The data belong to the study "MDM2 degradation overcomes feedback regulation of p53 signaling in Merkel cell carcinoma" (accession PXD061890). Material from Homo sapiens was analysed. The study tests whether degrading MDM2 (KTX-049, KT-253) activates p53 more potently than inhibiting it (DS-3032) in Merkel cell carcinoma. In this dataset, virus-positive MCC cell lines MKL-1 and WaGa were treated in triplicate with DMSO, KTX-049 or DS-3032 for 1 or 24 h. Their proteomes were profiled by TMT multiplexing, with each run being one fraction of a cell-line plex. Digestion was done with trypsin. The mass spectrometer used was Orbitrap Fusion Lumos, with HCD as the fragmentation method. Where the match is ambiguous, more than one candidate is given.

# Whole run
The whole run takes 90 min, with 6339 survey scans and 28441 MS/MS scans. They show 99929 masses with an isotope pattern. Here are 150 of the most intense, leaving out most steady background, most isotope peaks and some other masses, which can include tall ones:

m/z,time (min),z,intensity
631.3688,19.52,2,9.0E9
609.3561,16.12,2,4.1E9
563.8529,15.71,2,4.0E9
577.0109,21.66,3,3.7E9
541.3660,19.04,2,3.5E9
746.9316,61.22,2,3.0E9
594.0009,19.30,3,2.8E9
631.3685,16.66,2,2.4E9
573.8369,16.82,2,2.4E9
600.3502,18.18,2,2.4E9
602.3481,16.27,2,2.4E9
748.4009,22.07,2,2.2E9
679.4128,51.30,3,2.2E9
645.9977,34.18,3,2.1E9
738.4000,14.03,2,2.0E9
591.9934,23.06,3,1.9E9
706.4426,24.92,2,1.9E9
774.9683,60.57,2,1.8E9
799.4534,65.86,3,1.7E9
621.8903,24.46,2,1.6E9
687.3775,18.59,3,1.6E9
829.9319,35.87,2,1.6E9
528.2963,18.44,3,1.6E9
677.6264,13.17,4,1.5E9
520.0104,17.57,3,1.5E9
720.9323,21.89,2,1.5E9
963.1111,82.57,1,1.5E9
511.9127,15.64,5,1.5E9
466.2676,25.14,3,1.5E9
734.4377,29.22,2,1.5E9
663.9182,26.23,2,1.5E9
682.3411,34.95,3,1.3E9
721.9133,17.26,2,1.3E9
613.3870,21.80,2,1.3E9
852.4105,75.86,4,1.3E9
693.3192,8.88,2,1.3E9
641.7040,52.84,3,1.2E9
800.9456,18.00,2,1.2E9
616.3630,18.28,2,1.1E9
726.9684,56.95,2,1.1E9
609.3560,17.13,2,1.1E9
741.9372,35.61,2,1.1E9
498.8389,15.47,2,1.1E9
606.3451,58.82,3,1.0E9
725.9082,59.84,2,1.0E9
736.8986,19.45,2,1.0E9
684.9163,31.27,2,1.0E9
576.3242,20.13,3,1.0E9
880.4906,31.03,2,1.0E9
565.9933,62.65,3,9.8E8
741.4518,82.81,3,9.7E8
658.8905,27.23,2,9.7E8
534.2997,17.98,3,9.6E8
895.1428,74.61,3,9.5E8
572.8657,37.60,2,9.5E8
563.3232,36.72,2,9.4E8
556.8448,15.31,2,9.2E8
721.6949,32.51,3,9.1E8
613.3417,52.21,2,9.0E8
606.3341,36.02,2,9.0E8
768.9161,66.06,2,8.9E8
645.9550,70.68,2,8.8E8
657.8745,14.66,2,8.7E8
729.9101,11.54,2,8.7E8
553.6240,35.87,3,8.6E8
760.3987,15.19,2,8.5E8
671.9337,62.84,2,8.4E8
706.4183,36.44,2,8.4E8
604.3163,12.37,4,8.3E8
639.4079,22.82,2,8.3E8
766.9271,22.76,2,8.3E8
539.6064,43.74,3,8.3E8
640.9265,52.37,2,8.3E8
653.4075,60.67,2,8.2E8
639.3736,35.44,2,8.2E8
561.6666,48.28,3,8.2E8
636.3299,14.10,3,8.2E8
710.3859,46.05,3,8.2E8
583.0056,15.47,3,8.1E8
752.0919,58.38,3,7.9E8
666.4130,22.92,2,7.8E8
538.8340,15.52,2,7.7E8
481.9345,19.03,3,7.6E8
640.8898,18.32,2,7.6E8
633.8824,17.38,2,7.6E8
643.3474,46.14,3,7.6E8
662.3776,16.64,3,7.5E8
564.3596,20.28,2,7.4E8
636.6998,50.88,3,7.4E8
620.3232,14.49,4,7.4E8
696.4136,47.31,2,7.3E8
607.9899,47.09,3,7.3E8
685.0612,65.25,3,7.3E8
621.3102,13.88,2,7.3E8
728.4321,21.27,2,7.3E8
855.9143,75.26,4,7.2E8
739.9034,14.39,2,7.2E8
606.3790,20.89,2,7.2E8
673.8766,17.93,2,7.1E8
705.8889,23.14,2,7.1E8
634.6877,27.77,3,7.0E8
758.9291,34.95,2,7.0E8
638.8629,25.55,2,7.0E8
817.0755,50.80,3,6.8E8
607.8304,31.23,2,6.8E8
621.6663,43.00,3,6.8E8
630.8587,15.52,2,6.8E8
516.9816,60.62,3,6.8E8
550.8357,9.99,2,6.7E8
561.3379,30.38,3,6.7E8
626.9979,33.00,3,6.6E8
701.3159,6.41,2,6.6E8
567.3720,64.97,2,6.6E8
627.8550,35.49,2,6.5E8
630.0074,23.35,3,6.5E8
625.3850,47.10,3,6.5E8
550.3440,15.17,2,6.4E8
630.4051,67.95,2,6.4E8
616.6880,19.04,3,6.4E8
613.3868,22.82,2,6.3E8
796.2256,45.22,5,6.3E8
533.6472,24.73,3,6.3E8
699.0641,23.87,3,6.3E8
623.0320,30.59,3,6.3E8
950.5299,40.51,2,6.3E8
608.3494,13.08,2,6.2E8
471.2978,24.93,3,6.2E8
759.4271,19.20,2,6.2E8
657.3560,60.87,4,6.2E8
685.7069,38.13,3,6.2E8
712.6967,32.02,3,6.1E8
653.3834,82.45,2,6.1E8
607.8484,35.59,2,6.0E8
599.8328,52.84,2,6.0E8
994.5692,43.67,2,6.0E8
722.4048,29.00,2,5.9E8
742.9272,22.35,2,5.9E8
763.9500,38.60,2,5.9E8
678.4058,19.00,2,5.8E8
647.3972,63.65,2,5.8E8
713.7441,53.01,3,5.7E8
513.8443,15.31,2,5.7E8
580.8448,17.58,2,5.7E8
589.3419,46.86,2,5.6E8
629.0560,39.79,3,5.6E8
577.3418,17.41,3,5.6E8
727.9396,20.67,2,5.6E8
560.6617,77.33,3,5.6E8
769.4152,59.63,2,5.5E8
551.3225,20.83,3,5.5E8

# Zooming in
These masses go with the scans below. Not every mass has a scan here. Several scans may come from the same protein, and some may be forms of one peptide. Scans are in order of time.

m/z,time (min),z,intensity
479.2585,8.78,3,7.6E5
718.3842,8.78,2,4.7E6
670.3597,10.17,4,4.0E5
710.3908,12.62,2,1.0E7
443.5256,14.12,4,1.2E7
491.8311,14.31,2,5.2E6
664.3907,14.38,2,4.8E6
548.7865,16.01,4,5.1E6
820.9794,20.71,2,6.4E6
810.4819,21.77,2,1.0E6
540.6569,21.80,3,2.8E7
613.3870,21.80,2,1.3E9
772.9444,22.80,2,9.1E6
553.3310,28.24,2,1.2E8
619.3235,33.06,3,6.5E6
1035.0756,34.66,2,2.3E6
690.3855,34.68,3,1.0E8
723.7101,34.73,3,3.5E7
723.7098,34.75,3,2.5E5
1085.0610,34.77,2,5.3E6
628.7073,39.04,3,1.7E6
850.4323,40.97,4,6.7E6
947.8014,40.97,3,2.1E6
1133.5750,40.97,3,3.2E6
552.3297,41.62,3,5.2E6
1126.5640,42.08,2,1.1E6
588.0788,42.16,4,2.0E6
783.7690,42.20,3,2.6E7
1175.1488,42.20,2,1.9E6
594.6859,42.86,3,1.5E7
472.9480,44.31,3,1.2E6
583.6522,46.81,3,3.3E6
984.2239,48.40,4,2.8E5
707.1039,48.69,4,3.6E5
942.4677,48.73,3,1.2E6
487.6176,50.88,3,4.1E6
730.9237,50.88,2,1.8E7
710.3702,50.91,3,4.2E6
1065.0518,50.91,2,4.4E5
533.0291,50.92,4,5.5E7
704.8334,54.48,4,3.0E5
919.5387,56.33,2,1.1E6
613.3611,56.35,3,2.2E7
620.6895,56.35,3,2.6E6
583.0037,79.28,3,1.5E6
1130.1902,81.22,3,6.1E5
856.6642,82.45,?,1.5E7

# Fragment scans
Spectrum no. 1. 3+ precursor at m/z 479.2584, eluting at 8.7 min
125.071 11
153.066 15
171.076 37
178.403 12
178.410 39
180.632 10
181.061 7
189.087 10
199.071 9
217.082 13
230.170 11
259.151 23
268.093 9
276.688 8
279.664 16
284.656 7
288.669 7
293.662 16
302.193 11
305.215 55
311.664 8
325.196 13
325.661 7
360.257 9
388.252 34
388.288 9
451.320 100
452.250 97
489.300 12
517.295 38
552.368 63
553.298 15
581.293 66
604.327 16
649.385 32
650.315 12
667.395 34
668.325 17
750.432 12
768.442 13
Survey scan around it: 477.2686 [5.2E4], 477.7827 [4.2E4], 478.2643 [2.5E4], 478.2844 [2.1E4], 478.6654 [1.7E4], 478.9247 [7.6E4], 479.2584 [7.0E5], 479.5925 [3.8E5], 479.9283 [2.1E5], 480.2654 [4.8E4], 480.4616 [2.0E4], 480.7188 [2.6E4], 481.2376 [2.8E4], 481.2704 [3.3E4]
Peptide: [TMTpro]-M[Oxidation]ESTDTK[TMTpro]
Match confidence: high
Source protein: YTH domain-containing protein 1 (YTHDC1, Q96MU7)
Fragment ions:
451.320  y1
552.368  y2
276.688  y2^2
667.395  y3
768.442  y4
452.250  b1
581.293  b2
668.325  b3
649.385  y3-18
325.196  y3-18^2
750.432  y4-18
517.295  b2-64
604.327  b3-64
650.315  b3-18
553.298  a2
171.076  internal ST-18
189.087  internal ST
199.071  internal ES-18
217.082  internal ES
305.215  intact tag

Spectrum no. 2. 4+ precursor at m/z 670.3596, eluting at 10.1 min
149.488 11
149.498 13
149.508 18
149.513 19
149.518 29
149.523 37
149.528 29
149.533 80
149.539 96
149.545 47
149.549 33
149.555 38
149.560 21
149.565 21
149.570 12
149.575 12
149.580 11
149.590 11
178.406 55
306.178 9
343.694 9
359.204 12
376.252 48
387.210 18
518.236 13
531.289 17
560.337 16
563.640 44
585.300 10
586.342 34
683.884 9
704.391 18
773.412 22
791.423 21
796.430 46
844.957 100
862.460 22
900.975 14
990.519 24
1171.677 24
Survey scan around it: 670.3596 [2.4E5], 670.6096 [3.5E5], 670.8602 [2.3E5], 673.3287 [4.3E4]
Peptide: [TMTpro]-APSSGSAQPPEGHPGK[TMTpro]PEPSR
Match confidence: high
Source protein: Calcineurin-binding protein cabin-1 (CABIN1, Q9Y6J0)
Fragment ions:
359.204  y3
585.300  y5
1171.677  y8
586.342  y8^2
796.430  y12^2
531.289  y12^3
844.957  y13^2
563.640  y13^3
376.252  b1
560.337  b3
704.391  b5
791.423  b6
862.460  b7
990.519  b8
773.412  b6-18
518.236  internal PPEGH

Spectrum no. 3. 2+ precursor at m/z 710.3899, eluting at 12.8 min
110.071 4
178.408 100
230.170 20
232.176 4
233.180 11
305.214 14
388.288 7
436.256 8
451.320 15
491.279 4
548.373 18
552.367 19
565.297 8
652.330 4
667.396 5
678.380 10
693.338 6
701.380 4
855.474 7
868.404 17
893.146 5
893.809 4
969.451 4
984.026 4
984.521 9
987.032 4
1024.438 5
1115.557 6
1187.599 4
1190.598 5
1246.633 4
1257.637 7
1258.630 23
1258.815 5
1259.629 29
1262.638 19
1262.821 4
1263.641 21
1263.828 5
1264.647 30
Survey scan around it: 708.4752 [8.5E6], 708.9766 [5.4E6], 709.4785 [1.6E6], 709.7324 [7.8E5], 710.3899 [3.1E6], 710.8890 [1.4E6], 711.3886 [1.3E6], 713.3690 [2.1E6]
Relative to scan 1, the neutral mass is about 15.99 Da lighter. The peaks in common include that scan's y1, y2 and y3. Moved by the same mass: scan 1's b1 to 436.256, b2 to 565.297, b3 to 652.330.
Peptide: [TMTpro]-MESTDTK[TMTpro]
Match confidence: high
Source protein: YTH domain-containing protein 1 (YTHDC1, Q96MU7)
Fragment ions:
451.320  y1
552.367  y2
667.396  y3
855.474  y5
984.521  y6
436.256  b1
565.297  b2
652.330  b3
868.404  b5
969.451  b6
701.380  parent-18^2
305.214  intact tag

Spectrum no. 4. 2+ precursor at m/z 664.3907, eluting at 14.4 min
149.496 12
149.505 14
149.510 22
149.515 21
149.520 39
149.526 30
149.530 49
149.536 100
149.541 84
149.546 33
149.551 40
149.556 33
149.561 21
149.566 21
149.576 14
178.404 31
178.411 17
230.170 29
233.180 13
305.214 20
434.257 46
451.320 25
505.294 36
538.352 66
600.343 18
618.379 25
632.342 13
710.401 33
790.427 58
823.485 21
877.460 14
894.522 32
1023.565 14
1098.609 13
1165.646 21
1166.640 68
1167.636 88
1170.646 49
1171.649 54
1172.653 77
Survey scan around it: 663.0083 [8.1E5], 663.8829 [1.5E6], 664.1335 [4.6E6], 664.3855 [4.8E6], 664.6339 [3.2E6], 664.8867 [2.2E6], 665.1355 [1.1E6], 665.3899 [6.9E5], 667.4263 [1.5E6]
Peptide: [TMTpro]-EALGDSK[TMTpro]
Match confidence: high
Source protein: Protein virilizer homolog (VIRMA, Q69YN4)
Fragment ions:
451.320  y1
538.352  y2
710.401  y4
823.485  y5
894.522  y6
434.257  b1
505.294  b2
618.379  b3
790.427  b5
877.460  b6
305.214  intact tag

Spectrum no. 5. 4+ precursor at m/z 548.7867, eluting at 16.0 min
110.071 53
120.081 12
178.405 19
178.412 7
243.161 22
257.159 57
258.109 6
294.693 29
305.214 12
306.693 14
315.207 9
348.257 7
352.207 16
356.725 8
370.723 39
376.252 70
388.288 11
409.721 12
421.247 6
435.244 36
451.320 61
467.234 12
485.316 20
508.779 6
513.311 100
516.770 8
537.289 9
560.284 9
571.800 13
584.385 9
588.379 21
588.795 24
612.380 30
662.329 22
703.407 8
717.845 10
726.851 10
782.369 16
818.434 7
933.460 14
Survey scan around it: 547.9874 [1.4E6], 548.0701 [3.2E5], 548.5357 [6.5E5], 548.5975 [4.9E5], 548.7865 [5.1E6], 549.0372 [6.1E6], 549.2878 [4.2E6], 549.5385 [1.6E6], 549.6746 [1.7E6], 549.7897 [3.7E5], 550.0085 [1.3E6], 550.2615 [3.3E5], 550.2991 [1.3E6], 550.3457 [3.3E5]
Peptide: [TMTpro]-AHVQEFGSVDDDHK[TMTpro]
Match confidence: high
Source protein: Kinesin light chain 4 (KLC4, Q9NSK0)
Fragment ions:
451.320  y1
588.379  y2
294.693  y2^2
703.407  y3
352.207  y3^2
818.434  y4
409.721  y4^2
933.460  y5
467.234  y5^2
516.770  y6^2
560.284  y7^2
588.795  y8^2
662.329  y9^2
726.851  y10^2
376.252  b1
513.311  b2
257.159  b2^2
612.380  b3
306.693  b3^2
370.723  b4^2
435.244  b5^2
508.779  b6^2
537.289  b7^2
717.845  y10-18^2
782.369  y11-17^2
571.800  b8-18^2
348.257  a1
485.316  a2
584.385  a3
258.109  internal QE
110.071  imm. H
120.081  imm. F
305.214  intact tag

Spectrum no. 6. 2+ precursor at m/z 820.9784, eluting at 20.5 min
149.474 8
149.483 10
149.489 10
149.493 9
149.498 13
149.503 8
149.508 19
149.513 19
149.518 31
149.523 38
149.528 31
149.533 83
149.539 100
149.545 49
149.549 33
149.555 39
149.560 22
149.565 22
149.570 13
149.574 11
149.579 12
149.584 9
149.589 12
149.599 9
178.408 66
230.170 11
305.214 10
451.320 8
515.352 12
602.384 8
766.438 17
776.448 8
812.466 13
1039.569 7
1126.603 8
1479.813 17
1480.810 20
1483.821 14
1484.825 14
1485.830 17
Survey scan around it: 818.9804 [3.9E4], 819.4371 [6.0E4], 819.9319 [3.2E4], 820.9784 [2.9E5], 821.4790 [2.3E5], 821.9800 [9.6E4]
Peptide: [TMTpro]-PLSSSVSNNK[TMTpro]
Match confidence: fairly high
Source protein: YTH domain-containing protein 1 (YTHDC1, Q96MU7)
Fragment ions:
451.320  y1
766.438  y4
1039.569  y7
1126.603  y8
515.352  b2
602.384  b3
776.448  b5
812.466  parent-17^2
305.214  intact tag

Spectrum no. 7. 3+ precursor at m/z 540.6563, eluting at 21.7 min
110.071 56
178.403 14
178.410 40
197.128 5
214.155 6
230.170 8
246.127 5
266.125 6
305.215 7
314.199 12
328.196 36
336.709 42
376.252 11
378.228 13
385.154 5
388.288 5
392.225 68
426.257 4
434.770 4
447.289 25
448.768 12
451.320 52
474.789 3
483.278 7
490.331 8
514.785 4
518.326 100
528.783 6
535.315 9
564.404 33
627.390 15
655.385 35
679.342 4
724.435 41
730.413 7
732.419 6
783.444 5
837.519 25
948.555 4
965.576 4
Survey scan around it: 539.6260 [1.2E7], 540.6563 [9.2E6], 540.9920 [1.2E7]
Peptide: [TMTpro]-AAAHQLC[Carbamidomethyl]LK[TMTpro]
Match confidence: high
Source protein: PDZ and LIM domain protein 3 (PDLIM3, Q53GG5)
Fragment ions:
451.320  y1
564.404  y2
724.435  y3
837.519  y4
965.576  y5
376.252  b1
447.289  b2
518.326  b3
655.385  b4
328.196  b4^2
783.444  b5
392.225  b5^2
448.768  b6^2
528.783  b7^2
948.555  y5-17
490.331  a3
627.390  a4
266.125  internal HQ
110.071  imm. H
305.215  intact tag

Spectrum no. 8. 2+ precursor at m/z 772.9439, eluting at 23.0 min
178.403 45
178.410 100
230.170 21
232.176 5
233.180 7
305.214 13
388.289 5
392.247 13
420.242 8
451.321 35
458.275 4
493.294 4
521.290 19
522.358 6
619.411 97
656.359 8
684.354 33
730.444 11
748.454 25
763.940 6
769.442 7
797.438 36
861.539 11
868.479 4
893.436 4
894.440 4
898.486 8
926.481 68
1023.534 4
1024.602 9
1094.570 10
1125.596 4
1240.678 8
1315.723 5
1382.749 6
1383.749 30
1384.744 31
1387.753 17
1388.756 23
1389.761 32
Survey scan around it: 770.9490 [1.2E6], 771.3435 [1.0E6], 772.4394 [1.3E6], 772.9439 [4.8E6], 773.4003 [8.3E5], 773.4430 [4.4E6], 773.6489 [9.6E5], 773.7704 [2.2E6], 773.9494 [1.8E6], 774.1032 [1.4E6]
Peptide: [TMTpro]-SEYIEPAK[TMTpro]
Match confidence: high
Source protein: Protein virilizer homolog (VIRMA, Q69YN4)
Fragment ions:
451.321  y1
522.358  y2
619.411  y3
748.454  y4
861.539  y5
1024.602  y6
392.247  b1
521.290  b2
684.354  b3
797.438  b4
926.481  b5
1023.534  b6
1094.570  b7
730.444  y4-18
493.294  a2
656.359  a3
769.442  a4
898.486  a5
763.940  parent-18^2
305.214  intact tag

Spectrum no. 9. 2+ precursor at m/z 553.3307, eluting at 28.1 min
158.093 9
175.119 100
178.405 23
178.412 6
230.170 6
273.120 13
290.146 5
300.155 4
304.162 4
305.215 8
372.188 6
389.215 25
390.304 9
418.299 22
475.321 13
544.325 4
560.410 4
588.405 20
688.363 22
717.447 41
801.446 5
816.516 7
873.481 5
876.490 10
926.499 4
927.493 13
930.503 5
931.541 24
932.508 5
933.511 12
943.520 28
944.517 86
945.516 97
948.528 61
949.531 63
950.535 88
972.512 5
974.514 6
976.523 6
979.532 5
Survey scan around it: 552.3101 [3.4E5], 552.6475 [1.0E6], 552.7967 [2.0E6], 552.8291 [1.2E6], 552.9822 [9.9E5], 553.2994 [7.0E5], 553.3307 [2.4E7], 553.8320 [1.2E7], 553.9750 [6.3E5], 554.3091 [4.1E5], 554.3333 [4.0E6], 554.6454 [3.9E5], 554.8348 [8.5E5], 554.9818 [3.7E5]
Peptide: [TMTpro]-IGLEVDR
Match confidence: high
Source protein: YTH domain-containing protein 1 (YTHDC1, Q96MU7)
Fragment ions:
175.119  y1
290.146  y2
389.215  y3
688.363  y6
418.299  b1
475.321  b2
588.405  b3
717.447  b4
816.516  b5
931.541  b6
158.093  y1-17
273.120  y2-17
372.188  y3-17
390.304  a1
560.410  a3
544.325  parent-18^2
300.155  internal GLE
305.215  intact tag

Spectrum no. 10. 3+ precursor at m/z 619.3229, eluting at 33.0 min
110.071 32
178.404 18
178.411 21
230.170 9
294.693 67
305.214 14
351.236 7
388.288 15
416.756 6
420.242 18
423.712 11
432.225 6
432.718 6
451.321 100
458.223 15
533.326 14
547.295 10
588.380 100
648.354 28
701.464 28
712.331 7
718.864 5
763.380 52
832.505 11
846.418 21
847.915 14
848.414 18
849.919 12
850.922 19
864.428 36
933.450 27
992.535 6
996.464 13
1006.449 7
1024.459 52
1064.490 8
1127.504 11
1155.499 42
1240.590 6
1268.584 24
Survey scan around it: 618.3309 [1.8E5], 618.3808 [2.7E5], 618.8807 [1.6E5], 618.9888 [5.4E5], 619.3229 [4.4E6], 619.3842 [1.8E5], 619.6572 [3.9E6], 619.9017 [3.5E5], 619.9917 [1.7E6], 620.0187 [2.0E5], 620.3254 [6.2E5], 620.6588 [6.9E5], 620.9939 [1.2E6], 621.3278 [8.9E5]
Peptide: [TMTpro]-DLDDTC[Carbamidomethyl]MLHK[TMTpro]
Match confidence: high
Source protein: Histone-lysine N-methyltransferase SETD2 (SETD2, Q9BYW2)
Fragment ions:
451.321  y1
588.380  y2
294.693  y2^2
701.464  y3
351.236  y3^2
832.505  y4
416.756  y4^2
992.535  y5
547.295  y6^2
718.864  y9^2
420.242  b1
533.326  b2
648.354  b3
763.380  b4
864.428  b5
1024.459  b6
1155.499  b7
1268.584  b8
846.418  b5-18
1006.449  b6-18
996.464  a6
1127.504  a7
1240.590  a8
110.071  imm. H
305.214  intact tag

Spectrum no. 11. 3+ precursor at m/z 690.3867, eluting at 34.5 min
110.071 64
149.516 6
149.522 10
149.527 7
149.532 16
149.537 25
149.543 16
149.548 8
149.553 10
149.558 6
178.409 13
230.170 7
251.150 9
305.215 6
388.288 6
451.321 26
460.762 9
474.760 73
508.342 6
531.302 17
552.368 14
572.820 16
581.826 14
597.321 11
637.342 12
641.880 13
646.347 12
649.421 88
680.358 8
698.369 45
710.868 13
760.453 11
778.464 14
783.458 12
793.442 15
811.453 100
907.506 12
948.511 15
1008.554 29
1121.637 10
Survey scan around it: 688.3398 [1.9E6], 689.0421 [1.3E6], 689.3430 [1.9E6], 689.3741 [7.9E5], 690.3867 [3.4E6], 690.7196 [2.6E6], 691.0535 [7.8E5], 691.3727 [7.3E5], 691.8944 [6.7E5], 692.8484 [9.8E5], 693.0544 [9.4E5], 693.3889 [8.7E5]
Peptide: [TMTpro]-YETIHLTEEPTK[TMTpro]
Match confidence: high
Source protein: Activity-dependent neuroprotector homeobox protein (ADNP, Q9H2P0)
Fragment ions:
451.321  y1
552.368  y2
649.421  y3
778.464  y4
907.506  y5
1008.554  y6
1121.637  y7
597.321  b2
698.369  b3
811.453  b4
948.511  b5
474.760  b5^2
531.302  b6^2
581.826  b7^2
646.347  b8^2
710.868  b9^2
760.453  y4-18
680.358  b3-18
793.442  b4-18
572.820  b7-18^2
637.342  b8-18^2
783.458  a4
251.150  internal IH
110.071  imm. H
305.215  intact tag

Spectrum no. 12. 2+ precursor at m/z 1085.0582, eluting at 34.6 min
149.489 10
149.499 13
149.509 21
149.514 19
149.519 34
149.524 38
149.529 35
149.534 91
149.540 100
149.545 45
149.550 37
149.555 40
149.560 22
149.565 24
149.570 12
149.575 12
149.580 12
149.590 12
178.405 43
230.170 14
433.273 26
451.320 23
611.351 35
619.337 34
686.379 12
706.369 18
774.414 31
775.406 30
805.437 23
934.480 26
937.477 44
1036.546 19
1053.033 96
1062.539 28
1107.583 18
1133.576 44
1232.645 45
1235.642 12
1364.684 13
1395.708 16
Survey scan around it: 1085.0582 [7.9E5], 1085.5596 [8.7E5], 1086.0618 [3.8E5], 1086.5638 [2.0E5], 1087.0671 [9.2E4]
Peptide: [TMTpro]-QADSVEQAVYYC[Carbamidomethyl]K[TMTpro]
Match confidence: high
Source protein: Activity-dependent neuroprotector homeobox protein (ADNP, Q9H2P0)
Fragment ions:
451.320  y1
611.351  y2
774.414  y3
937.477  y4
1036.546  y5
1107.583  y6
1235.642  y7
1364.684  y8
433.273  b1
619.337  b3
706.369  b4
805.437  b5
934.480  b6
1062.539  b7
1133.576  b8
1232.645  b9
1395.708  b10

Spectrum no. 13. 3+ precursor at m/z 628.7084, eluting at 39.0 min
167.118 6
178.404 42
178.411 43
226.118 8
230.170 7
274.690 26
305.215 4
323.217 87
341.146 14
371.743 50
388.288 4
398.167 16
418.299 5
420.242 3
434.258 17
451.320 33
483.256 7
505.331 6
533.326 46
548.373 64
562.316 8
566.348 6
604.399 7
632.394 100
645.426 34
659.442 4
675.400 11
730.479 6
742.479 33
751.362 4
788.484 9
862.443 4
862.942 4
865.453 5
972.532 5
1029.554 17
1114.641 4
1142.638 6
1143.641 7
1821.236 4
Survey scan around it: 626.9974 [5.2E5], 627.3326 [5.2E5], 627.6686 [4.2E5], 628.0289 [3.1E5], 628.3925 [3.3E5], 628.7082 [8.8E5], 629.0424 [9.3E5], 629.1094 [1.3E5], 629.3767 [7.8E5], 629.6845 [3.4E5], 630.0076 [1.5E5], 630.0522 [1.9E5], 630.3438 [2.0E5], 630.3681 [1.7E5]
Peptide: [TMTpro]-EVVPQDGIPPPK[TMTpro]
Match confidence: high
Source protein: Protein virilizer homolog (VIRMA, Q69YN4)
Fragment ions:
451.320  y1
548.373  y2
274.690  y2^2
645.426  y3
323.217  y3^2
742.479  y4
371.743  y4^2
434.258  b1
533.326  b2
632.394  b3
972.532  b6
1029.554  b7
1142.638  b8
505.331  a2
604.399  a3
1114.641  a8
226.118  internal PQ
341.146  internal PQD
398.167  internal PQDG
305.215  intact tag
1143.641  b8+i

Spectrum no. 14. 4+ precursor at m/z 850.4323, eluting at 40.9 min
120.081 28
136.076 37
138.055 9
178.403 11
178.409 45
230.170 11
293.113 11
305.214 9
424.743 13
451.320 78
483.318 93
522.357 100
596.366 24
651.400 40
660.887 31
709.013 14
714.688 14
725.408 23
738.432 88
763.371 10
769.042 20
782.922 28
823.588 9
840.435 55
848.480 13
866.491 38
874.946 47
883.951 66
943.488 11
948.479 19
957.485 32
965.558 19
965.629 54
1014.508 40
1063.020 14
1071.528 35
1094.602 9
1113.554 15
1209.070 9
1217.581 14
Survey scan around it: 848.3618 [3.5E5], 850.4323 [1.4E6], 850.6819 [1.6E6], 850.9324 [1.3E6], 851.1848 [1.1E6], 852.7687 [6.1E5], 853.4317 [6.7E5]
Peptide: [TMTpro]-K[TMTpro]LDPEEEDDSFNNYEVQSEAK[TMTpro]
Match confidence: high
Source protein: Calcineurin-binding protein cabin-1 (CABIN1, Q9Y6J0)
Fragment ions:
451.320  y1
522.357  y2
651.400  y3
738.432  y4
866.491  y5
965.558  y6
1094.602  y7
965.629  b3
483.318  b3^2
596.366  b5^2
660.887  b6^2
725.408  b7^2
782.922  b8^2
840.435  b9^2
883.951  b10^2
957.485  b11^2
1014.508  b12^2
1071.528  b13^2
1217.581  b15^2
848.480  y5-18
424.743  y5-18^2
874.946  b10-18^2
948.479  b11-18^2
1063.020  b13-17^2
1209.070  b15-17^2
293.113  internal YE
120.081  imm. F
136.076  imm. Y
305.214  intact tag

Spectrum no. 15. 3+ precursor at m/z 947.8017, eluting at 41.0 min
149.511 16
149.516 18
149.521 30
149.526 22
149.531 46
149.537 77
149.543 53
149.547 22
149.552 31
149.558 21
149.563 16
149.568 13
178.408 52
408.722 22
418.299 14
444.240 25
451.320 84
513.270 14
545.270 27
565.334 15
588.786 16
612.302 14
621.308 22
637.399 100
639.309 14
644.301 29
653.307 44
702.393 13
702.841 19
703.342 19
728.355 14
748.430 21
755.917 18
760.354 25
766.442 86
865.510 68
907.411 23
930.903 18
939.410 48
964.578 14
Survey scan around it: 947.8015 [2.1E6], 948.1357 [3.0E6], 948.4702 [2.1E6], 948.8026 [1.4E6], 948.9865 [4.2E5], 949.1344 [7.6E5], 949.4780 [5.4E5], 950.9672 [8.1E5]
Peptide: [TMTpro]-LM[Oxidation]HNASDSEVDQDDVVEWK[TMTpro]
Match confidence: high
Source protein: Activity-dependent neuroprotector homeobox protein (ADNP, Q9H2P0)
Fragment ions:
451.320  y1
637.399  y2
766.442  y3
865.510  y4
964.578  y5
418.299  b1
565.334  b2
702.393  b3
408.722  b4^2
444.240  b5^2
545.270  b7^2
588.786  b8^2
653.307  b9^2
702.841  b10^2
760.354  b11^2
939.410  b14^2
748.430  y3-18
644.301  b9-18^2
930.903  b14-17^2
703.342  b10^2+i

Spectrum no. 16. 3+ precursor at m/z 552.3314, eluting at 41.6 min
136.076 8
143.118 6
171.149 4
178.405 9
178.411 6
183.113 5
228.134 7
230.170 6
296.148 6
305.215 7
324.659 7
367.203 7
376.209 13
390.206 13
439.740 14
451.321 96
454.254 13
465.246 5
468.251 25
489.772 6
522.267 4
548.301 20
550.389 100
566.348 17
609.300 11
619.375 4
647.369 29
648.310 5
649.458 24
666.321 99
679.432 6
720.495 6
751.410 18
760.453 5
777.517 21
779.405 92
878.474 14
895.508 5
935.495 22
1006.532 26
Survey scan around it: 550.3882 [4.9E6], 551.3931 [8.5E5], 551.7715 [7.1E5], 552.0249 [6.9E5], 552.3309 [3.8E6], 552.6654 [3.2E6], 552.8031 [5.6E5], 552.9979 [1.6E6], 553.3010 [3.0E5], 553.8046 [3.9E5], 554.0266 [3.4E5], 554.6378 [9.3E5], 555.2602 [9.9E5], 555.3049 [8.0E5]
Peptide: [TMTpro]-C[Carbamidomethyl]GSGIVGAVVK[TMTpro]
Match confidence: high
Source protein: PDZ and LIM domain protein 3 (PDLIM3, Q53GG5)
Fragment ions:
451.321  y1
550.389  y2
649.458  y3
720.495  y4
777.517  y5
465.246  b1
522.267  b2
609.300  b3
666.321  b4
779.405  b5
878.474  b6
935.495  b7
1006.532  b8
648.310  b4-18
751.410  a5
228.134  internal VGA
305.215  intact tag
Another precursor seems to contribute: [TMTpro]-DQVISELDK[TMTpro] (3+), giving b2 548.301, y2 566.348, b3 647.369, y3 679.432, b4 760.453, y5 895.508

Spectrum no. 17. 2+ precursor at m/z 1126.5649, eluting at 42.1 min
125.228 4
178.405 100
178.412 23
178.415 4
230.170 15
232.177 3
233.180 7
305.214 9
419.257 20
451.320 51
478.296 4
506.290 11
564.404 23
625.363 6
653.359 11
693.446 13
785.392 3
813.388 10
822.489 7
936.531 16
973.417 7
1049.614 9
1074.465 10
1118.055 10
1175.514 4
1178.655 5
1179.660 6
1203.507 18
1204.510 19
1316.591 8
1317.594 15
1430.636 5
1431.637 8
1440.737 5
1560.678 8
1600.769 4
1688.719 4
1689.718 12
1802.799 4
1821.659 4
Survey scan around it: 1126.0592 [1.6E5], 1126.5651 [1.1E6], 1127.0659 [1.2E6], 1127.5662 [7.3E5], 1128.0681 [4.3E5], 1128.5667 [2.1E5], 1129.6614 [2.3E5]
Peptide: [TMTpro]-NSFC[Carbamidomethyl]C[Carbamidomethyl]TELNEEIK[TMTpro]
Match confidence: high
Source protein: Histone-lysine N-methyltransferase SETD2 (SETD2, Q9BYW2)
Fragment ions:
451.320  y1
564.404  y2
693.446  y3
822.489  y4
936.531  y5
1049.614  y6
1178.655  y7
419.257  b1
506.290  b2
653.359  b3
813.388  b4
973.417  b5
1074.465  b6
1203.507  b7
1316.591  b8
1430.636  b9
1688.719  b11
478.296  a2
625.363  a3
785.392  a4
1175.514  a7
1118.055  parent-17^2
305.214  intact tag
1179.660  y7+i
1204.510  b7+i
1431.637  b9+i

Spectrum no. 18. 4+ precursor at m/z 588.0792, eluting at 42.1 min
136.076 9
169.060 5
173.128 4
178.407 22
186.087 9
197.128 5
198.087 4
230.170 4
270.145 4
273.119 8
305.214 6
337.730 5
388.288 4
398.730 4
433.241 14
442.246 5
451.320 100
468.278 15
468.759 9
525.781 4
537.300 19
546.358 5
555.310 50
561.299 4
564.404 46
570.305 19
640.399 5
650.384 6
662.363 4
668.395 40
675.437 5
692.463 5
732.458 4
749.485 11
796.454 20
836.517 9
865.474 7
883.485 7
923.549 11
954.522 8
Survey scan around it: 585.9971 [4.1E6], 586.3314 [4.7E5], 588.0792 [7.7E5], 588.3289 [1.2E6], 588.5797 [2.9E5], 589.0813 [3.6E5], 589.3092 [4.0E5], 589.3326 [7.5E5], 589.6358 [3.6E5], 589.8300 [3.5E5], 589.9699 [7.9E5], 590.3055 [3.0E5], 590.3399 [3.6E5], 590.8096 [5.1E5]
Peptide: [TMTpro]-YSLQSANASSLSSGQLK[TMTpro]
Match confidence: high
Source protein: Activity-dependent neuroprotector homeobox protein (ADNP, Q9H2P0)
Fragment ions:
451.320  y1
564.404  y2
692.463  y3
749.485  y4
836.517  y5
923.549  y6
468.278  b1
555.310  b2
668.395  b3
796.454  b4
883.485  b5
954.522  b6
675.437  y3-17
732.458  y4-17
537.300  b2-18
650.384  b3-18
865.474  b5-18
640.399  a3
186.087  internal AN
273.119  internal SAN
136.076  imm. Y
305.214  intact tag

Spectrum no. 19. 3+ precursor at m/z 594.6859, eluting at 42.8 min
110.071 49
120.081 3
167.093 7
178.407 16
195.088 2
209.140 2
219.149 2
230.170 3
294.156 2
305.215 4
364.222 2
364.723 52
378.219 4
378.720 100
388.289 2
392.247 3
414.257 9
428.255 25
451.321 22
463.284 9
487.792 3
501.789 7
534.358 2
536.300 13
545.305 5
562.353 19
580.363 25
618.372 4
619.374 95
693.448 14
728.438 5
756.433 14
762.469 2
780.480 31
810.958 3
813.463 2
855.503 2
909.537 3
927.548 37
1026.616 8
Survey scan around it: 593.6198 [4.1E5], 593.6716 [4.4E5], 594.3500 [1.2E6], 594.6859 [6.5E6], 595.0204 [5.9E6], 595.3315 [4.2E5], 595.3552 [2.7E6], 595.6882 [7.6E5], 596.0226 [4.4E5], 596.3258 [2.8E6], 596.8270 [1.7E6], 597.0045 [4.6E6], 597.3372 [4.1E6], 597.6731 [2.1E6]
Peptide: [TMTpro]-SAVGHVFSLEK[TMTpro]
Match confidence: high
Source protein: Protein virilizer homolog (VIRMA, Q69YN4)
Fragment ions:
451.321  y1
580.363  y2
693.448  y3
780.480  y4
927.548  y5
1026.616  y6
392.247  b1
463.284  b2
562.353  b3
619.374  b4
756.433  b5
378.720  b5^2
855.503  b6
428.255  b6^2
501.789  b7^2
545.305  b8^2
762.469  y4-18
909.537  y5-18
536.300  b8-18^2
534.358  a3
728.438  a5
167.093  internal GH-28
195.088  internal GH
294.156  internal VGH
110.071  imm. H
120.081  imm. F
305.215  intact tag

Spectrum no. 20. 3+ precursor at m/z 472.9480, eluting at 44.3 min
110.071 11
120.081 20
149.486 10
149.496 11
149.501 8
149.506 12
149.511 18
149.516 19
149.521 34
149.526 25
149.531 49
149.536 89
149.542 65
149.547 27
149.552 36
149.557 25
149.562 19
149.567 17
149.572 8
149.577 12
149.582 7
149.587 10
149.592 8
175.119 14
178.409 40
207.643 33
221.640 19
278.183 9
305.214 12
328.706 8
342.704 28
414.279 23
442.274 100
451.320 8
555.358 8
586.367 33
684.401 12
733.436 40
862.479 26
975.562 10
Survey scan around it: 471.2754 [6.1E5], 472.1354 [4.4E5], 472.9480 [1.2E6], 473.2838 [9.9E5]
Peptide: [TMTpro]-HLEFLGQLR
Match confidence: high
Source protein: Kinesin light chain 4 (KLC4, Q9NSK0) (or a close relative)
Fragment ions:
175.119  y1
586.367  y5
733.436  y6
862.479  y7
975.562  y8
442.274  b1
221.640  b1^2
555.358  b2
278.183  b2^2
684.401  b3
342.704  b3^2
414.279  a1
110.071  imm. H
120.081  imm. F
305.214  intact tag

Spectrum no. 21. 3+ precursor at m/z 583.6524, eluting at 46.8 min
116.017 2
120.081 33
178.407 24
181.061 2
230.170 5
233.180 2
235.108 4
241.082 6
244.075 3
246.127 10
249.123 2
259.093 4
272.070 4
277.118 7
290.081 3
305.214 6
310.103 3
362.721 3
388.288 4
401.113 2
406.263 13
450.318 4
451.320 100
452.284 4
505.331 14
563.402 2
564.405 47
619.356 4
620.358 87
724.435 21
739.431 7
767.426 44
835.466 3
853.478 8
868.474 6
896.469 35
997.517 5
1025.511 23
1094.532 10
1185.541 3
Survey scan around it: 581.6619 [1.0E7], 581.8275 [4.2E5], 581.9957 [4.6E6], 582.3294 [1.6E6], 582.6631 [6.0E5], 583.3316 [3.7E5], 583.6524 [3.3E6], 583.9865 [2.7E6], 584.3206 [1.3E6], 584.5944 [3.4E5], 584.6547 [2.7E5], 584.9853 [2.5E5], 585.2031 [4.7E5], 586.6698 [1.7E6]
Peptide: [TMTpro]-TVDFEEC[Carbamidomethyl]LK[TMTpro]
Match confidence: high
Source protein: Arf-GAP with coiled-coil, ANK repeat and PH domain-containing protein 2 (ACAP2, Q15057)
Fragment ions:
451.320  y1
564.405  y2
724.435  y3
362.721  y3^2
853.478  y4
406.263  b1
505.331  b2
620.358  b3
767.426  b4
896.469  b5
1025.511  b6
1185.541  b7
835.466  y4-18
739.431  a4
868.474  a5
997.517  a6
241.082  internal EE-18
249.123  internal FE-28
259.093  internal EE
272.070  internal EC[Carbamidomethyl]-18
277.118  internal FE
290.081  internal EC[Carbamidomethyl]
120.081  imm. F
305.214  intact tag

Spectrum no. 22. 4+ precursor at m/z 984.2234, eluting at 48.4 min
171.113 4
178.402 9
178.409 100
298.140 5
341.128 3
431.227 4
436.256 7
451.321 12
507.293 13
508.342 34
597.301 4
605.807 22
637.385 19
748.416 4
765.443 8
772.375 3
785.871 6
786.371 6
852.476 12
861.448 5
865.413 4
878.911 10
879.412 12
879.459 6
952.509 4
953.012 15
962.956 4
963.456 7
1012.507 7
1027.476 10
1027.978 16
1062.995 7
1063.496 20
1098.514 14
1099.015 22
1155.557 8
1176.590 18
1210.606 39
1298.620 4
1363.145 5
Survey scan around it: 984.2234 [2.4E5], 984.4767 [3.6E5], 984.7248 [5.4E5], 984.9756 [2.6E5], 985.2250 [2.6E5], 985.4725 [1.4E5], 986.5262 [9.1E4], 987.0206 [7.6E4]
Peptide: [TMTpro]-MAPTSSPAEPHC[Carbamidomethyl]WPAEAALGTGAEPTC[Carbamidomethyl]SQEGK[TMTpro]
Match confidence: high
Source protein: Calcineurin-binding protein cabin-1 (CABIN1, Q9Y6J0)
Fragment ions:
451.321  y1
508.342  y2
637.385  y3
765.443  y4
852.476  y5
1012.507  y6
1210.606  y8
605.807  y8^2
436.256  b1
507.293  b2
879.459  b6
1176.590  b9
785.871  b12^2
878.911  b13^2
962.956  b15^2
1027.476  b16^2
1062.995  b17^2
1098.514  b18^2
748.416  y4-17
861.448  b6-18
171.113  internal LG
298.140  internal PAE
786.371  b12^2+i
879.412  b13^2+i
963.456  b15^2+i
1027.978  b16^2+i
1099.015  b18^2+i

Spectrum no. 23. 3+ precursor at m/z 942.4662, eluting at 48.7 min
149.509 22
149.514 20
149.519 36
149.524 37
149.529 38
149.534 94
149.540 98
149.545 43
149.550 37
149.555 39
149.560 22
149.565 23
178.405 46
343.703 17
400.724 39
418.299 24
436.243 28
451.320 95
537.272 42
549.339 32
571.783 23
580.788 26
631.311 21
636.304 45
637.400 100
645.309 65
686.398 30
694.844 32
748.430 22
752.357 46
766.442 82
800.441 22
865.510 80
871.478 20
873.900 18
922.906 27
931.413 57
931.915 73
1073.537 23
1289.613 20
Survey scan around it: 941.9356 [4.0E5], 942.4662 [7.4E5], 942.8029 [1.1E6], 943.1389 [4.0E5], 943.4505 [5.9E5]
Relative to scan 15, this peptide measures about 16.01 Da lighter. Shared peaks include scan 15's b1, y1, y2, y3 and y4. Moved by the same mass, divided by the ion's charge: scan 15's b2 to 549.339, b3 to 686.398, b4^2 to 400.724, b5^2 to 436.243, b7^2 to 537.272.
Peptide: [TMTpro]-LMHNASDSEVDQDDVVEWK[TMTpro]
Match confidence: high
Source protein: Activity-dependent neuroprotector homeobox protein (ADNP, Q9H2P0)
Fragment ions:
451.320  y1
637.400  y2
766.442  y3
865.510  y4
418.299  b1
549.339  b2
686.398  b3
343.703  b3^2
800.441  b4
400.724  b4^2
871.478  b5
436.243  b5^2
1073.537  b7
537.272  b7^2
580.788  b8^2
1289.613  b9
645.309  b9^2
694.844  b10^2
752.357  b11^2
873.900  b13^2
931.413  b14^2
748.430  y3-18
571.783  b8-18^2
636.304  b9-18^2
922.906  b14-17^2
931.915  b14^2+i

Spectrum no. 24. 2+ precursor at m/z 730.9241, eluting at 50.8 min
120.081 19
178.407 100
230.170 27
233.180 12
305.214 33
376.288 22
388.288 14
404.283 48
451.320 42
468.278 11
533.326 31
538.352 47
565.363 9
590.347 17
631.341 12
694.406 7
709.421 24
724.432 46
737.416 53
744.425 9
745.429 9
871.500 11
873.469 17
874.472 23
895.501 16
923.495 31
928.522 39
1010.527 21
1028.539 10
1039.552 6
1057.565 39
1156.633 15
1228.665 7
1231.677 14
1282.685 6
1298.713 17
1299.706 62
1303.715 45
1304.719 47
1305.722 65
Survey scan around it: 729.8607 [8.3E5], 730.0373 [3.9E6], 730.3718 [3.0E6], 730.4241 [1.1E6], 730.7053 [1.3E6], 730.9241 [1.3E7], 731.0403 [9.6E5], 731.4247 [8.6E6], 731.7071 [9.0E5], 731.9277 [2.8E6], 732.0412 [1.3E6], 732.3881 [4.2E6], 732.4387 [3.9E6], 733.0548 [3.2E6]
Peptide: [TMTpro]-VEGFWSK[TMTpro]
Match confidence: high
Source protein: Activity-dependent neuroprotector homeobox protein (ADNP, Q9H2P0)
Fragment ions:
451.320  y1
538.352  y2
724.432  y3
871.500  y4
928.522  y5
1057.565  y6
404.283  b1
533.326  b2
590.347  b3
737.416  b4
923.495  b5
1010.527  b6
1039.552  y6-18
376.288  a1
709.421  a4
895.501  a5
120.081  imm. F
305.214  intact tag

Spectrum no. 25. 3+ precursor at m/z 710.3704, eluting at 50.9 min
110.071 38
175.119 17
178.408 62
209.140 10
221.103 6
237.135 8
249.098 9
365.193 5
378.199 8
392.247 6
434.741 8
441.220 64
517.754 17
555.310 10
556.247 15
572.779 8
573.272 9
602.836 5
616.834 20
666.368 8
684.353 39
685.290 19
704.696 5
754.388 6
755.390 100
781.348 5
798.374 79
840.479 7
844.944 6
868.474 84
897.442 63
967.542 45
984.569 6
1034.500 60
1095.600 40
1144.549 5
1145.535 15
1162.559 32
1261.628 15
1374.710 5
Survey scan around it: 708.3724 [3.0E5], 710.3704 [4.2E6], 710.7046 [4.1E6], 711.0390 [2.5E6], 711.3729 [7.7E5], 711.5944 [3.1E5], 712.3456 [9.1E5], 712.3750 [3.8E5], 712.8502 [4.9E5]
Peptide: [TMTpro]-SYEALVQHVIEDHER
Match confidence: high
Source protein: Activity-dependent neuroprotector homeobox protein (ADNP, Q9H2P0)
Fragment ions:
175.119  y1
441.220  y3
556.247  y4
685.290  y5
798.374  y6
897.442  y7
1034.500  y8
517.754  y8^2
1162.559  y9
1261.628  y10
1374.710  y11
392.247  b1
555.310  b2
684.353  b3
755.390  b4
868.474  b5
967.542  b6
1095.600  b7
616.834  b8^2
666.368  b9^2
844.944  b12^2
781.348  y6-17
1144.549  y9-18
1145.535  y9-17
572.779  y9-18^2
573.272  y9-17^2
840.479  a5
704.696  parent-17^3
209.140  internal HV-28
237.135  internal HV
365.193  internal VQH
110.071  imm. H

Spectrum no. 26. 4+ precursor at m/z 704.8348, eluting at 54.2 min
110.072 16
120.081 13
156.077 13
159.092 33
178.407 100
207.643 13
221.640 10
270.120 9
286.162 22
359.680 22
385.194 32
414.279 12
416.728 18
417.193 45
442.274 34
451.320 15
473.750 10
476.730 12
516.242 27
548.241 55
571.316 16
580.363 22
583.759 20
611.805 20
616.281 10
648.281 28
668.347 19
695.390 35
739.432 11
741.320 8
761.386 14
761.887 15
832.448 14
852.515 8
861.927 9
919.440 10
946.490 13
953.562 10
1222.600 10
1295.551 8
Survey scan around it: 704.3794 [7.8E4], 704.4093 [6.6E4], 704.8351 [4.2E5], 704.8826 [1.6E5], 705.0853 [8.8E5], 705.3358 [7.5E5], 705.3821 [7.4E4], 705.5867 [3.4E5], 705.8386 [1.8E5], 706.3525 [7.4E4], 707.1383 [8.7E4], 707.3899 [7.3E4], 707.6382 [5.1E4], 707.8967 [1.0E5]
Peptide: [TMTpro]-HEM[Oxidation]DFDAEWLFENHDEK[TMTpro]
Match confidence: high
Source protein: Activity-dependent neuroprotector homeobox protein (ADNP, Q9H2P0)
Fragment ions:
451.320  y1
580.363  y2
695.390  y3
832.448  y4
416.728  y4^2
946.490  y5
473.750  y5^2
1222.600  y7
611.805  y7^2
668.347  y8^2
761.386  y9^2
442.274  b1
221.640  b1^2
571.316  b2
286.162  b2^2
359.680  b3^2
417.193  b4^2
548.241  b6^2
583.759  b7^2
1295.551  b8
648.281  b8^2
741.320  b9^2
414.279  a1
110.072  imm. H
120.081  imm. F
159.092  imm. W
761.887  y9^2+i

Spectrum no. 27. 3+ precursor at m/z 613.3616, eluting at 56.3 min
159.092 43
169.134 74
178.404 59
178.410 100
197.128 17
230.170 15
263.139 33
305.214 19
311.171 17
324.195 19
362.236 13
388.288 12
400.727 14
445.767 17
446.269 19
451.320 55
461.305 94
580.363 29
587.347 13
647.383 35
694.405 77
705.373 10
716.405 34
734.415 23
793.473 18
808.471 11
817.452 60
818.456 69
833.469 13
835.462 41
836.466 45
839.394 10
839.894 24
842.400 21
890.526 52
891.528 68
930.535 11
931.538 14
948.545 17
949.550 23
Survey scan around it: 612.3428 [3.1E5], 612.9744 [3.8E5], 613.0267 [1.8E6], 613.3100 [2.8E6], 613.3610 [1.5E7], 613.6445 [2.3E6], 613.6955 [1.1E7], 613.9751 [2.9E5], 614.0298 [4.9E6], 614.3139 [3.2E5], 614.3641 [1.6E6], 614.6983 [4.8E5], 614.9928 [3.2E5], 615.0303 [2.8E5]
Peptide: [TMTpro]-GVWSTLPVNEK[TMTpro]
Match confidence: high
Source protein: YTH domain-containing protein 1 (YTHDC1, Q96MU7)
Fragment ions:
451.320  y1
580.363  y2
694.405  y3
793.473  y4
890.526  y5
445.767  y5^2
362.236  b1
461.305  b2
647.383  b3
734.415  b4
835.462  b5
948.545  b6
587.347  y8-18^2
716.405  b4-18
817.452  b5-18
930.535  b6-18
169.134  internal PV-28
197.128  internal PV
311.171  internal PVN
159.092  imm. W
305.214  intact tag
446.269  y5^2+i

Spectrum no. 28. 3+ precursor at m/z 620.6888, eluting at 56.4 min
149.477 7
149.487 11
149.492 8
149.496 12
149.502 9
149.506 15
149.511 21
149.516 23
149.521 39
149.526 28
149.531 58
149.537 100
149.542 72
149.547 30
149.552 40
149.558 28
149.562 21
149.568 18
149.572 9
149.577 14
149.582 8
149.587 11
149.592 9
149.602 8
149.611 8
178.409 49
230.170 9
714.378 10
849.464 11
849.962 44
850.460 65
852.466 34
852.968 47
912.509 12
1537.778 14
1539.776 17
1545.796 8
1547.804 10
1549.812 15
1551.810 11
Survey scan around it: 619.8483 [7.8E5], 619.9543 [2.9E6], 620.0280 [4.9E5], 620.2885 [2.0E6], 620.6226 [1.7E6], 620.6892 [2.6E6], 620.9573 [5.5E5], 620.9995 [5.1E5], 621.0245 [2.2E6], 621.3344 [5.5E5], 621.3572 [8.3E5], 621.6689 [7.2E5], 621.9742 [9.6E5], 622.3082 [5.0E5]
Peptide: [TMTpro]-GVWSTLPVNEK[TMTpro] with a sodium ion in place of a proton (+21.982 Da) (unlocalised)
Match confidence: low
Source protein: YTH domain-containing protein 1 (YTHDC1, Q96MU7), if the peptide is right
Fragment ions:
912.509  y5

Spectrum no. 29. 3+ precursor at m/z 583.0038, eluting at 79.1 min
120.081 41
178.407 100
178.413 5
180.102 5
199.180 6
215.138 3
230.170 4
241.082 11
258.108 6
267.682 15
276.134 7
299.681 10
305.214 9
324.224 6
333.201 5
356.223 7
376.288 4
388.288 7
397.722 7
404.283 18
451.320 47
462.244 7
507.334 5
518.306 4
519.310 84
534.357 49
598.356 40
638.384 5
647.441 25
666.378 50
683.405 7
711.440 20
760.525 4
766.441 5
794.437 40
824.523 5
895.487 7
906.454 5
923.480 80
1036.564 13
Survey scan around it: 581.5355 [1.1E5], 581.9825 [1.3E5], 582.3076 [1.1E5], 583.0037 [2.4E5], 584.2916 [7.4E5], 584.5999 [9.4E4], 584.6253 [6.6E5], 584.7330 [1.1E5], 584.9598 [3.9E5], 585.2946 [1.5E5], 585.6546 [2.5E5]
Peptide: [TMTpro]-VDFQELLM[Oxidation]K[TMTpro]
Match confidence: high
Source protein: Calcineurin-binding protein cabin-1 (CABIN1, Q9Y6J0)
Fragment ions:
451.320  y1
598.356  y2
299.681  y2^2
711.440  y3
356.223  y3^2
824.523  y4
404.283  b1
519.310  b2
666.378  b3
794.437  b4
923.480  b5
1036.564  b6
534.357  y2-64
267.682  y2-64^2
647.441  y3-64
324.224  y3-64^2
760.525  y4-64
906.454  b5-17
376.288  a1
638.384  a3
766.441  a4
895.487  a5
258.108  internal QE
276.134  internal FQ
120.081  imm. F
305.214  intact tag

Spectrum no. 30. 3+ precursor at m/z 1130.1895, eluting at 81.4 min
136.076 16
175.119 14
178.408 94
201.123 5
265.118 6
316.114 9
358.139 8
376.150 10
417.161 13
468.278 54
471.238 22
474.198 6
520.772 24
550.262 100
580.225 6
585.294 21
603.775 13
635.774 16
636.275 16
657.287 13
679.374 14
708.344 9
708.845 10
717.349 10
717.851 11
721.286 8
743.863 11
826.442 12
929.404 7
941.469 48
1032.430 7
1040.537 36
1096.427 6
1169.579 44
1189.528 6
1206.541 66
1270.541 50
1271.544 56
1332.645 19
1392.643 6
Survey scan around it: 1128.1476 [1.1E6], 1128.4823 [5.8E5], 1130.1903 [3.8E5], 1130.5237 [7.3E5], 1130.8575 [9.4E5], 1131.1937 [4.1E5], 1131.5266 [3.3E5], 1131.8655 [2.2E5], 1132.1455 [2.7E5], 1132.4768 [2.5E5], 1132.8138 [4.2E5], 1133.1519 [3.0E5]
Peptide: [TMTpro]-YPNFDVEYTAEDLASVPPM[Oxidation]TYDPYDR
Match confidence: fairly high
Source protein: Protein virilizer homolog (VIRMA, Q69YN4)
Fragment ions:
175.119  y1
550.262  y4
929.404  y7
1270.541  y10
635.774  y10^2
468.278  b1
679.374  b3
826.442  b4
941.469  b5
1040.537  b6
1169.579  b7
1332.645  b8
1206.541  y10-64
603.775  y10-64^2
1392.643  y12-64
265.118  internal YT
316.114  internal AED
376.150  internal YDP
417.161  internal TAED
474.198  internal PNFD
721.286  internal PPM[Oxidation]TYD
136.076  imm. Y
636.275  y10^2+i
1271.544  y10+i

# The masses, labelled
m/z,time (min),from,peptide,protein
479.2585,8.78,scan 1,[TMTpro]-M[Oxidation]ESTDTK[TMTpro],YTHDC1
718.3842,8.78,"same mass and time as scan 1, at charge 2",[TMTpro]-M[Oxidation]ESTDTK[TMTpro],YTHDC1
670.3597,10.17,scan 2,[TMTpro]-APSSGSAQPPEGHPGK[TMTpro]PEPSR,CABIN1
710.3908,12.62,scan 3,[TMTpro]-MESTDTK[TMTpro],YTHDC1
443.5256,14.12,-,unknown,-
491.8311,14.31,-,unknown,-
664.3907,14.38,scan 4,[TMTpro]-EALGDSK[TMTpro],VIRMA
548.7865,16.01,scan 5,[TMTpro]-AHVQEFGSVDDDHK[TMTpro],KLC4
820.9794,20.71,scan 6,[TMTpro]-PLSSSVSNNK[TMTpro],YTHDC1
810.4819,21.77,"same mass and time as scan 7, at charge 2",[TMTpro]-AAAHQLC[Carbamidomethyl]LK[TMTpro],PDLIM3
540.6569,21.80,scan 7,[TMTpro]-AAAHQLC[Carbamidomethyl]LK[TMTpro],PDLIM3
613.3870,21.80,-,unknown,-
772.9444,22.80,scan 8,[TMTpro]-SEYIEPAK[TMTpro],VIRMA
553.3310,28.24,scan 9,[TMTpro]-IGLEVDR,YTHDC1
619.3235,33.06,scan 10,[TMTpro]-DLDDTC[Carbamidomethyl]MLHK[TMTpro],SETD2
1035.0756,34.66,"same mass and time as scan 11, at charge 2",[TMTpro]-YETIHLTEEPTK[TMTpro],ADNP
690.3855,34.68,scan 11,[TMTpro]-YETIHLTEEPTK[TMTpro],ADNP
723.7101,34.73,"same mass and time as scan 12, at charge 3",[TMTpro]-QADSVEQAVYYC[Carbamidomethyl]K[TMTpro],ADNP
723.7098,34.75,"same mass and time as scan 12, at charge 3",[TMTpro]-QADSVEQAVYYC[Carbamidomethyl]K[TMTpro],ADNP
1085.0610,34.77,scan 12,[TMTpro]-QADSVEQAVYYC[Carbamidomethyl]K[TMTpro],ADNP
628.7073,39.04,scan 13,[TMTpro]-EVVPQDGIPPPK[TMTpro],VIRMA
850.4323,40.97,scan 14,[TMTpro]-K[TMTpro]LDPEEEDDSFNNYEVQSEAK[TMTpro],CABIN1
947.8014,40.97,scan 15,[TMTpro]-LM[Oxidation]HNASDSEVDQDDVVEWK[TMTpro],ADNP
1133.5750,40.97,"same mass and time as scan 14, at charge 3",[TMTpro]-K[TMTpro]LDPEEEDDSFNNYEVQSEAK[TMTpro],CABIN1
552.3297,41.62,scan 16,[TMTpro]-C[Carbamidomethyl]GSGIVGAVVK[TMTpro],PDLIM3
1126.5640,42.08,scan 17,[TMTpro]-NSFC[Carbamidomethyl]C[Carbamidomethyl]TELNEEIK[TMTpro],SETD2
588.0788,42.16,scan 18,[TMTpro]-YSLQSANASSLSSGQLK[TMTpro],ADNP
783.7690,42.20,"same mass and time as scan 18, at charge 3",[TMTpro]-YSLQSANASSLSSGQLK[TMTpro],ADNP
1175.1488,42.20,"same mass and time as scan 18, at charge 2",[TMTpro]-YSLQSANASSLSSGQLK[TMTpro],ADNP
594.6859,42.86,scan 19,[TMTpro]-SAVGHVFSLEK[TMTpro],VIRMA
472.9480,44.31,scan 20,[TMTpro]-HLEFLGQLR,KLC4 (or a close relative)
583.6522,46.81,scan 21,[TMTpro]-TVDFEEC[Carbamidomethyl]LK[TMTpro],ACAP2
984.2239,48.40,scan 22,[TMTpro]-MAPTSSPAEPHC[Carbamidomethyl]WPAEAALGTGAEPTC[Carbamidomethyl]SQEGK[TMTpro],CABIN1
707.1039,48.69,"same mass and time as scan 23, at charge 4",[TMTpro]-LMHNASDSEVDQDDVVEWK[TMTpro],ADNP
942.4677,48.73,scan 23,[TMTpro]-LMHNASDSEVDQDDVVEWK[TMTpro],ADNP
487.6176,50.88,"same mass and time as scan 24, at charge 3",[TMTpro]-VEGFWSK[TMTpro],ADNP
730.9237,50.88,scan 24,[TMTpro]-VEGFWSK[TMTpro],ADNP
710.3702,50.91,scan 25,[TMTpro]-SYEALVQHVIEDHER,ADNP
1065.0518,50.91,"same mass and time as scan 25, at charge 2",[TMTpro]-SYEALVQHVIEDHER,ADNP
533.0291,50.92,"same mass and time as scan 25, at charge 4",[TMTpro]-SYEALVQHVIEDHER,ADNP
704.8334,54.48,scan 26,[TMTpro]-HEM[Oxidation]DFDAEWLFENHDEK[TMTpro],ADNP
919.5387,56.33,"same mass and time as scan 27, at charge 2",[TMTpro]-GVWSTLPVNEK[TMTpro],YTHDC1
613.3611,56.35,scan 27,[TMTpro]-GVWSTLPVNEK[TMTpro],YTHDC1
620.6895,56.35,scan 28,[TMTpro]-GVWSTLPVNEK[TMTpro] with a sodium ion in place of a proton (+21.982 Da) (unlocalised) (only a guess),"YTHDC1, if the peptide is right"
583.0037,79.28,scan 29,[TMTpro]-VDFQELLM[Oxidation]K[TMTpro],CABIN1
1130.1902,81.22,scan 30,[TMTpro]-YPNFDVEYTAEDLASVPPM[Oxidation]TYDPYDR,VIRMA
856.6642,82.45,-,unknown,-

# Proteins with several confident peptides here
- Scans 1, 3, 6, 9 and 27: 4 peptides of YTH domain-containing protein 1 (YTHDC1, Q96MU7). These scans cover residues 52-58, 73-82, 155-161 and 375-385 of its 727 residues. Scan 28 may belong here too.
- Scans 2, 14, 22 and 29: 4 peptides of Calcineurin-binding protein cabin-1 (CABIN1, Q9Y6J0). These scans cover residues 408-416, 424-444, 2040-2071 and 2103-2123 of its 2220 residues.
- Scans 4, 8, 13, 19 and 30: 5 peptides of Protein virilizer homolog (VIRMA, Q69YN4). These scans cover residues 318-343, 810-820, 835-841, 1606-1613 and 1664-1675 of its 1812 residues.
- Scans 5 and 20: 2 peptides of Kinesin light chain 4 (KLC4, Q9NSK0). These scans cover residues 146-154 and 409-422 of its 619 residues. 1 of the peptides could also come from a close relative.
- Scans 7 and 16: 2 peptides of PDZ and LIM domain protein 3 (PDLIM3, Q53GG5). These scans cover residues 71-79 and 297-307 of its 364 residues.
- Scans 10 and 17: 2 peptides of Histone-lysine N-methyltransferase SETD2 (SETD2, Q9BYW2). These scans cover residues 571-583 and 731-740 of its 2564 residues.
- Scans 11, 12, 15, 18, 23, 24, 25 and 26: 7 peptides of Activity-dependent neuroprotector homeobox protein (ADNP, Q9H2P0). These scans cover residues 156-168, 232-246, 392-408, 836-852, 936-966 and 1036-1042 of its 1102 residues.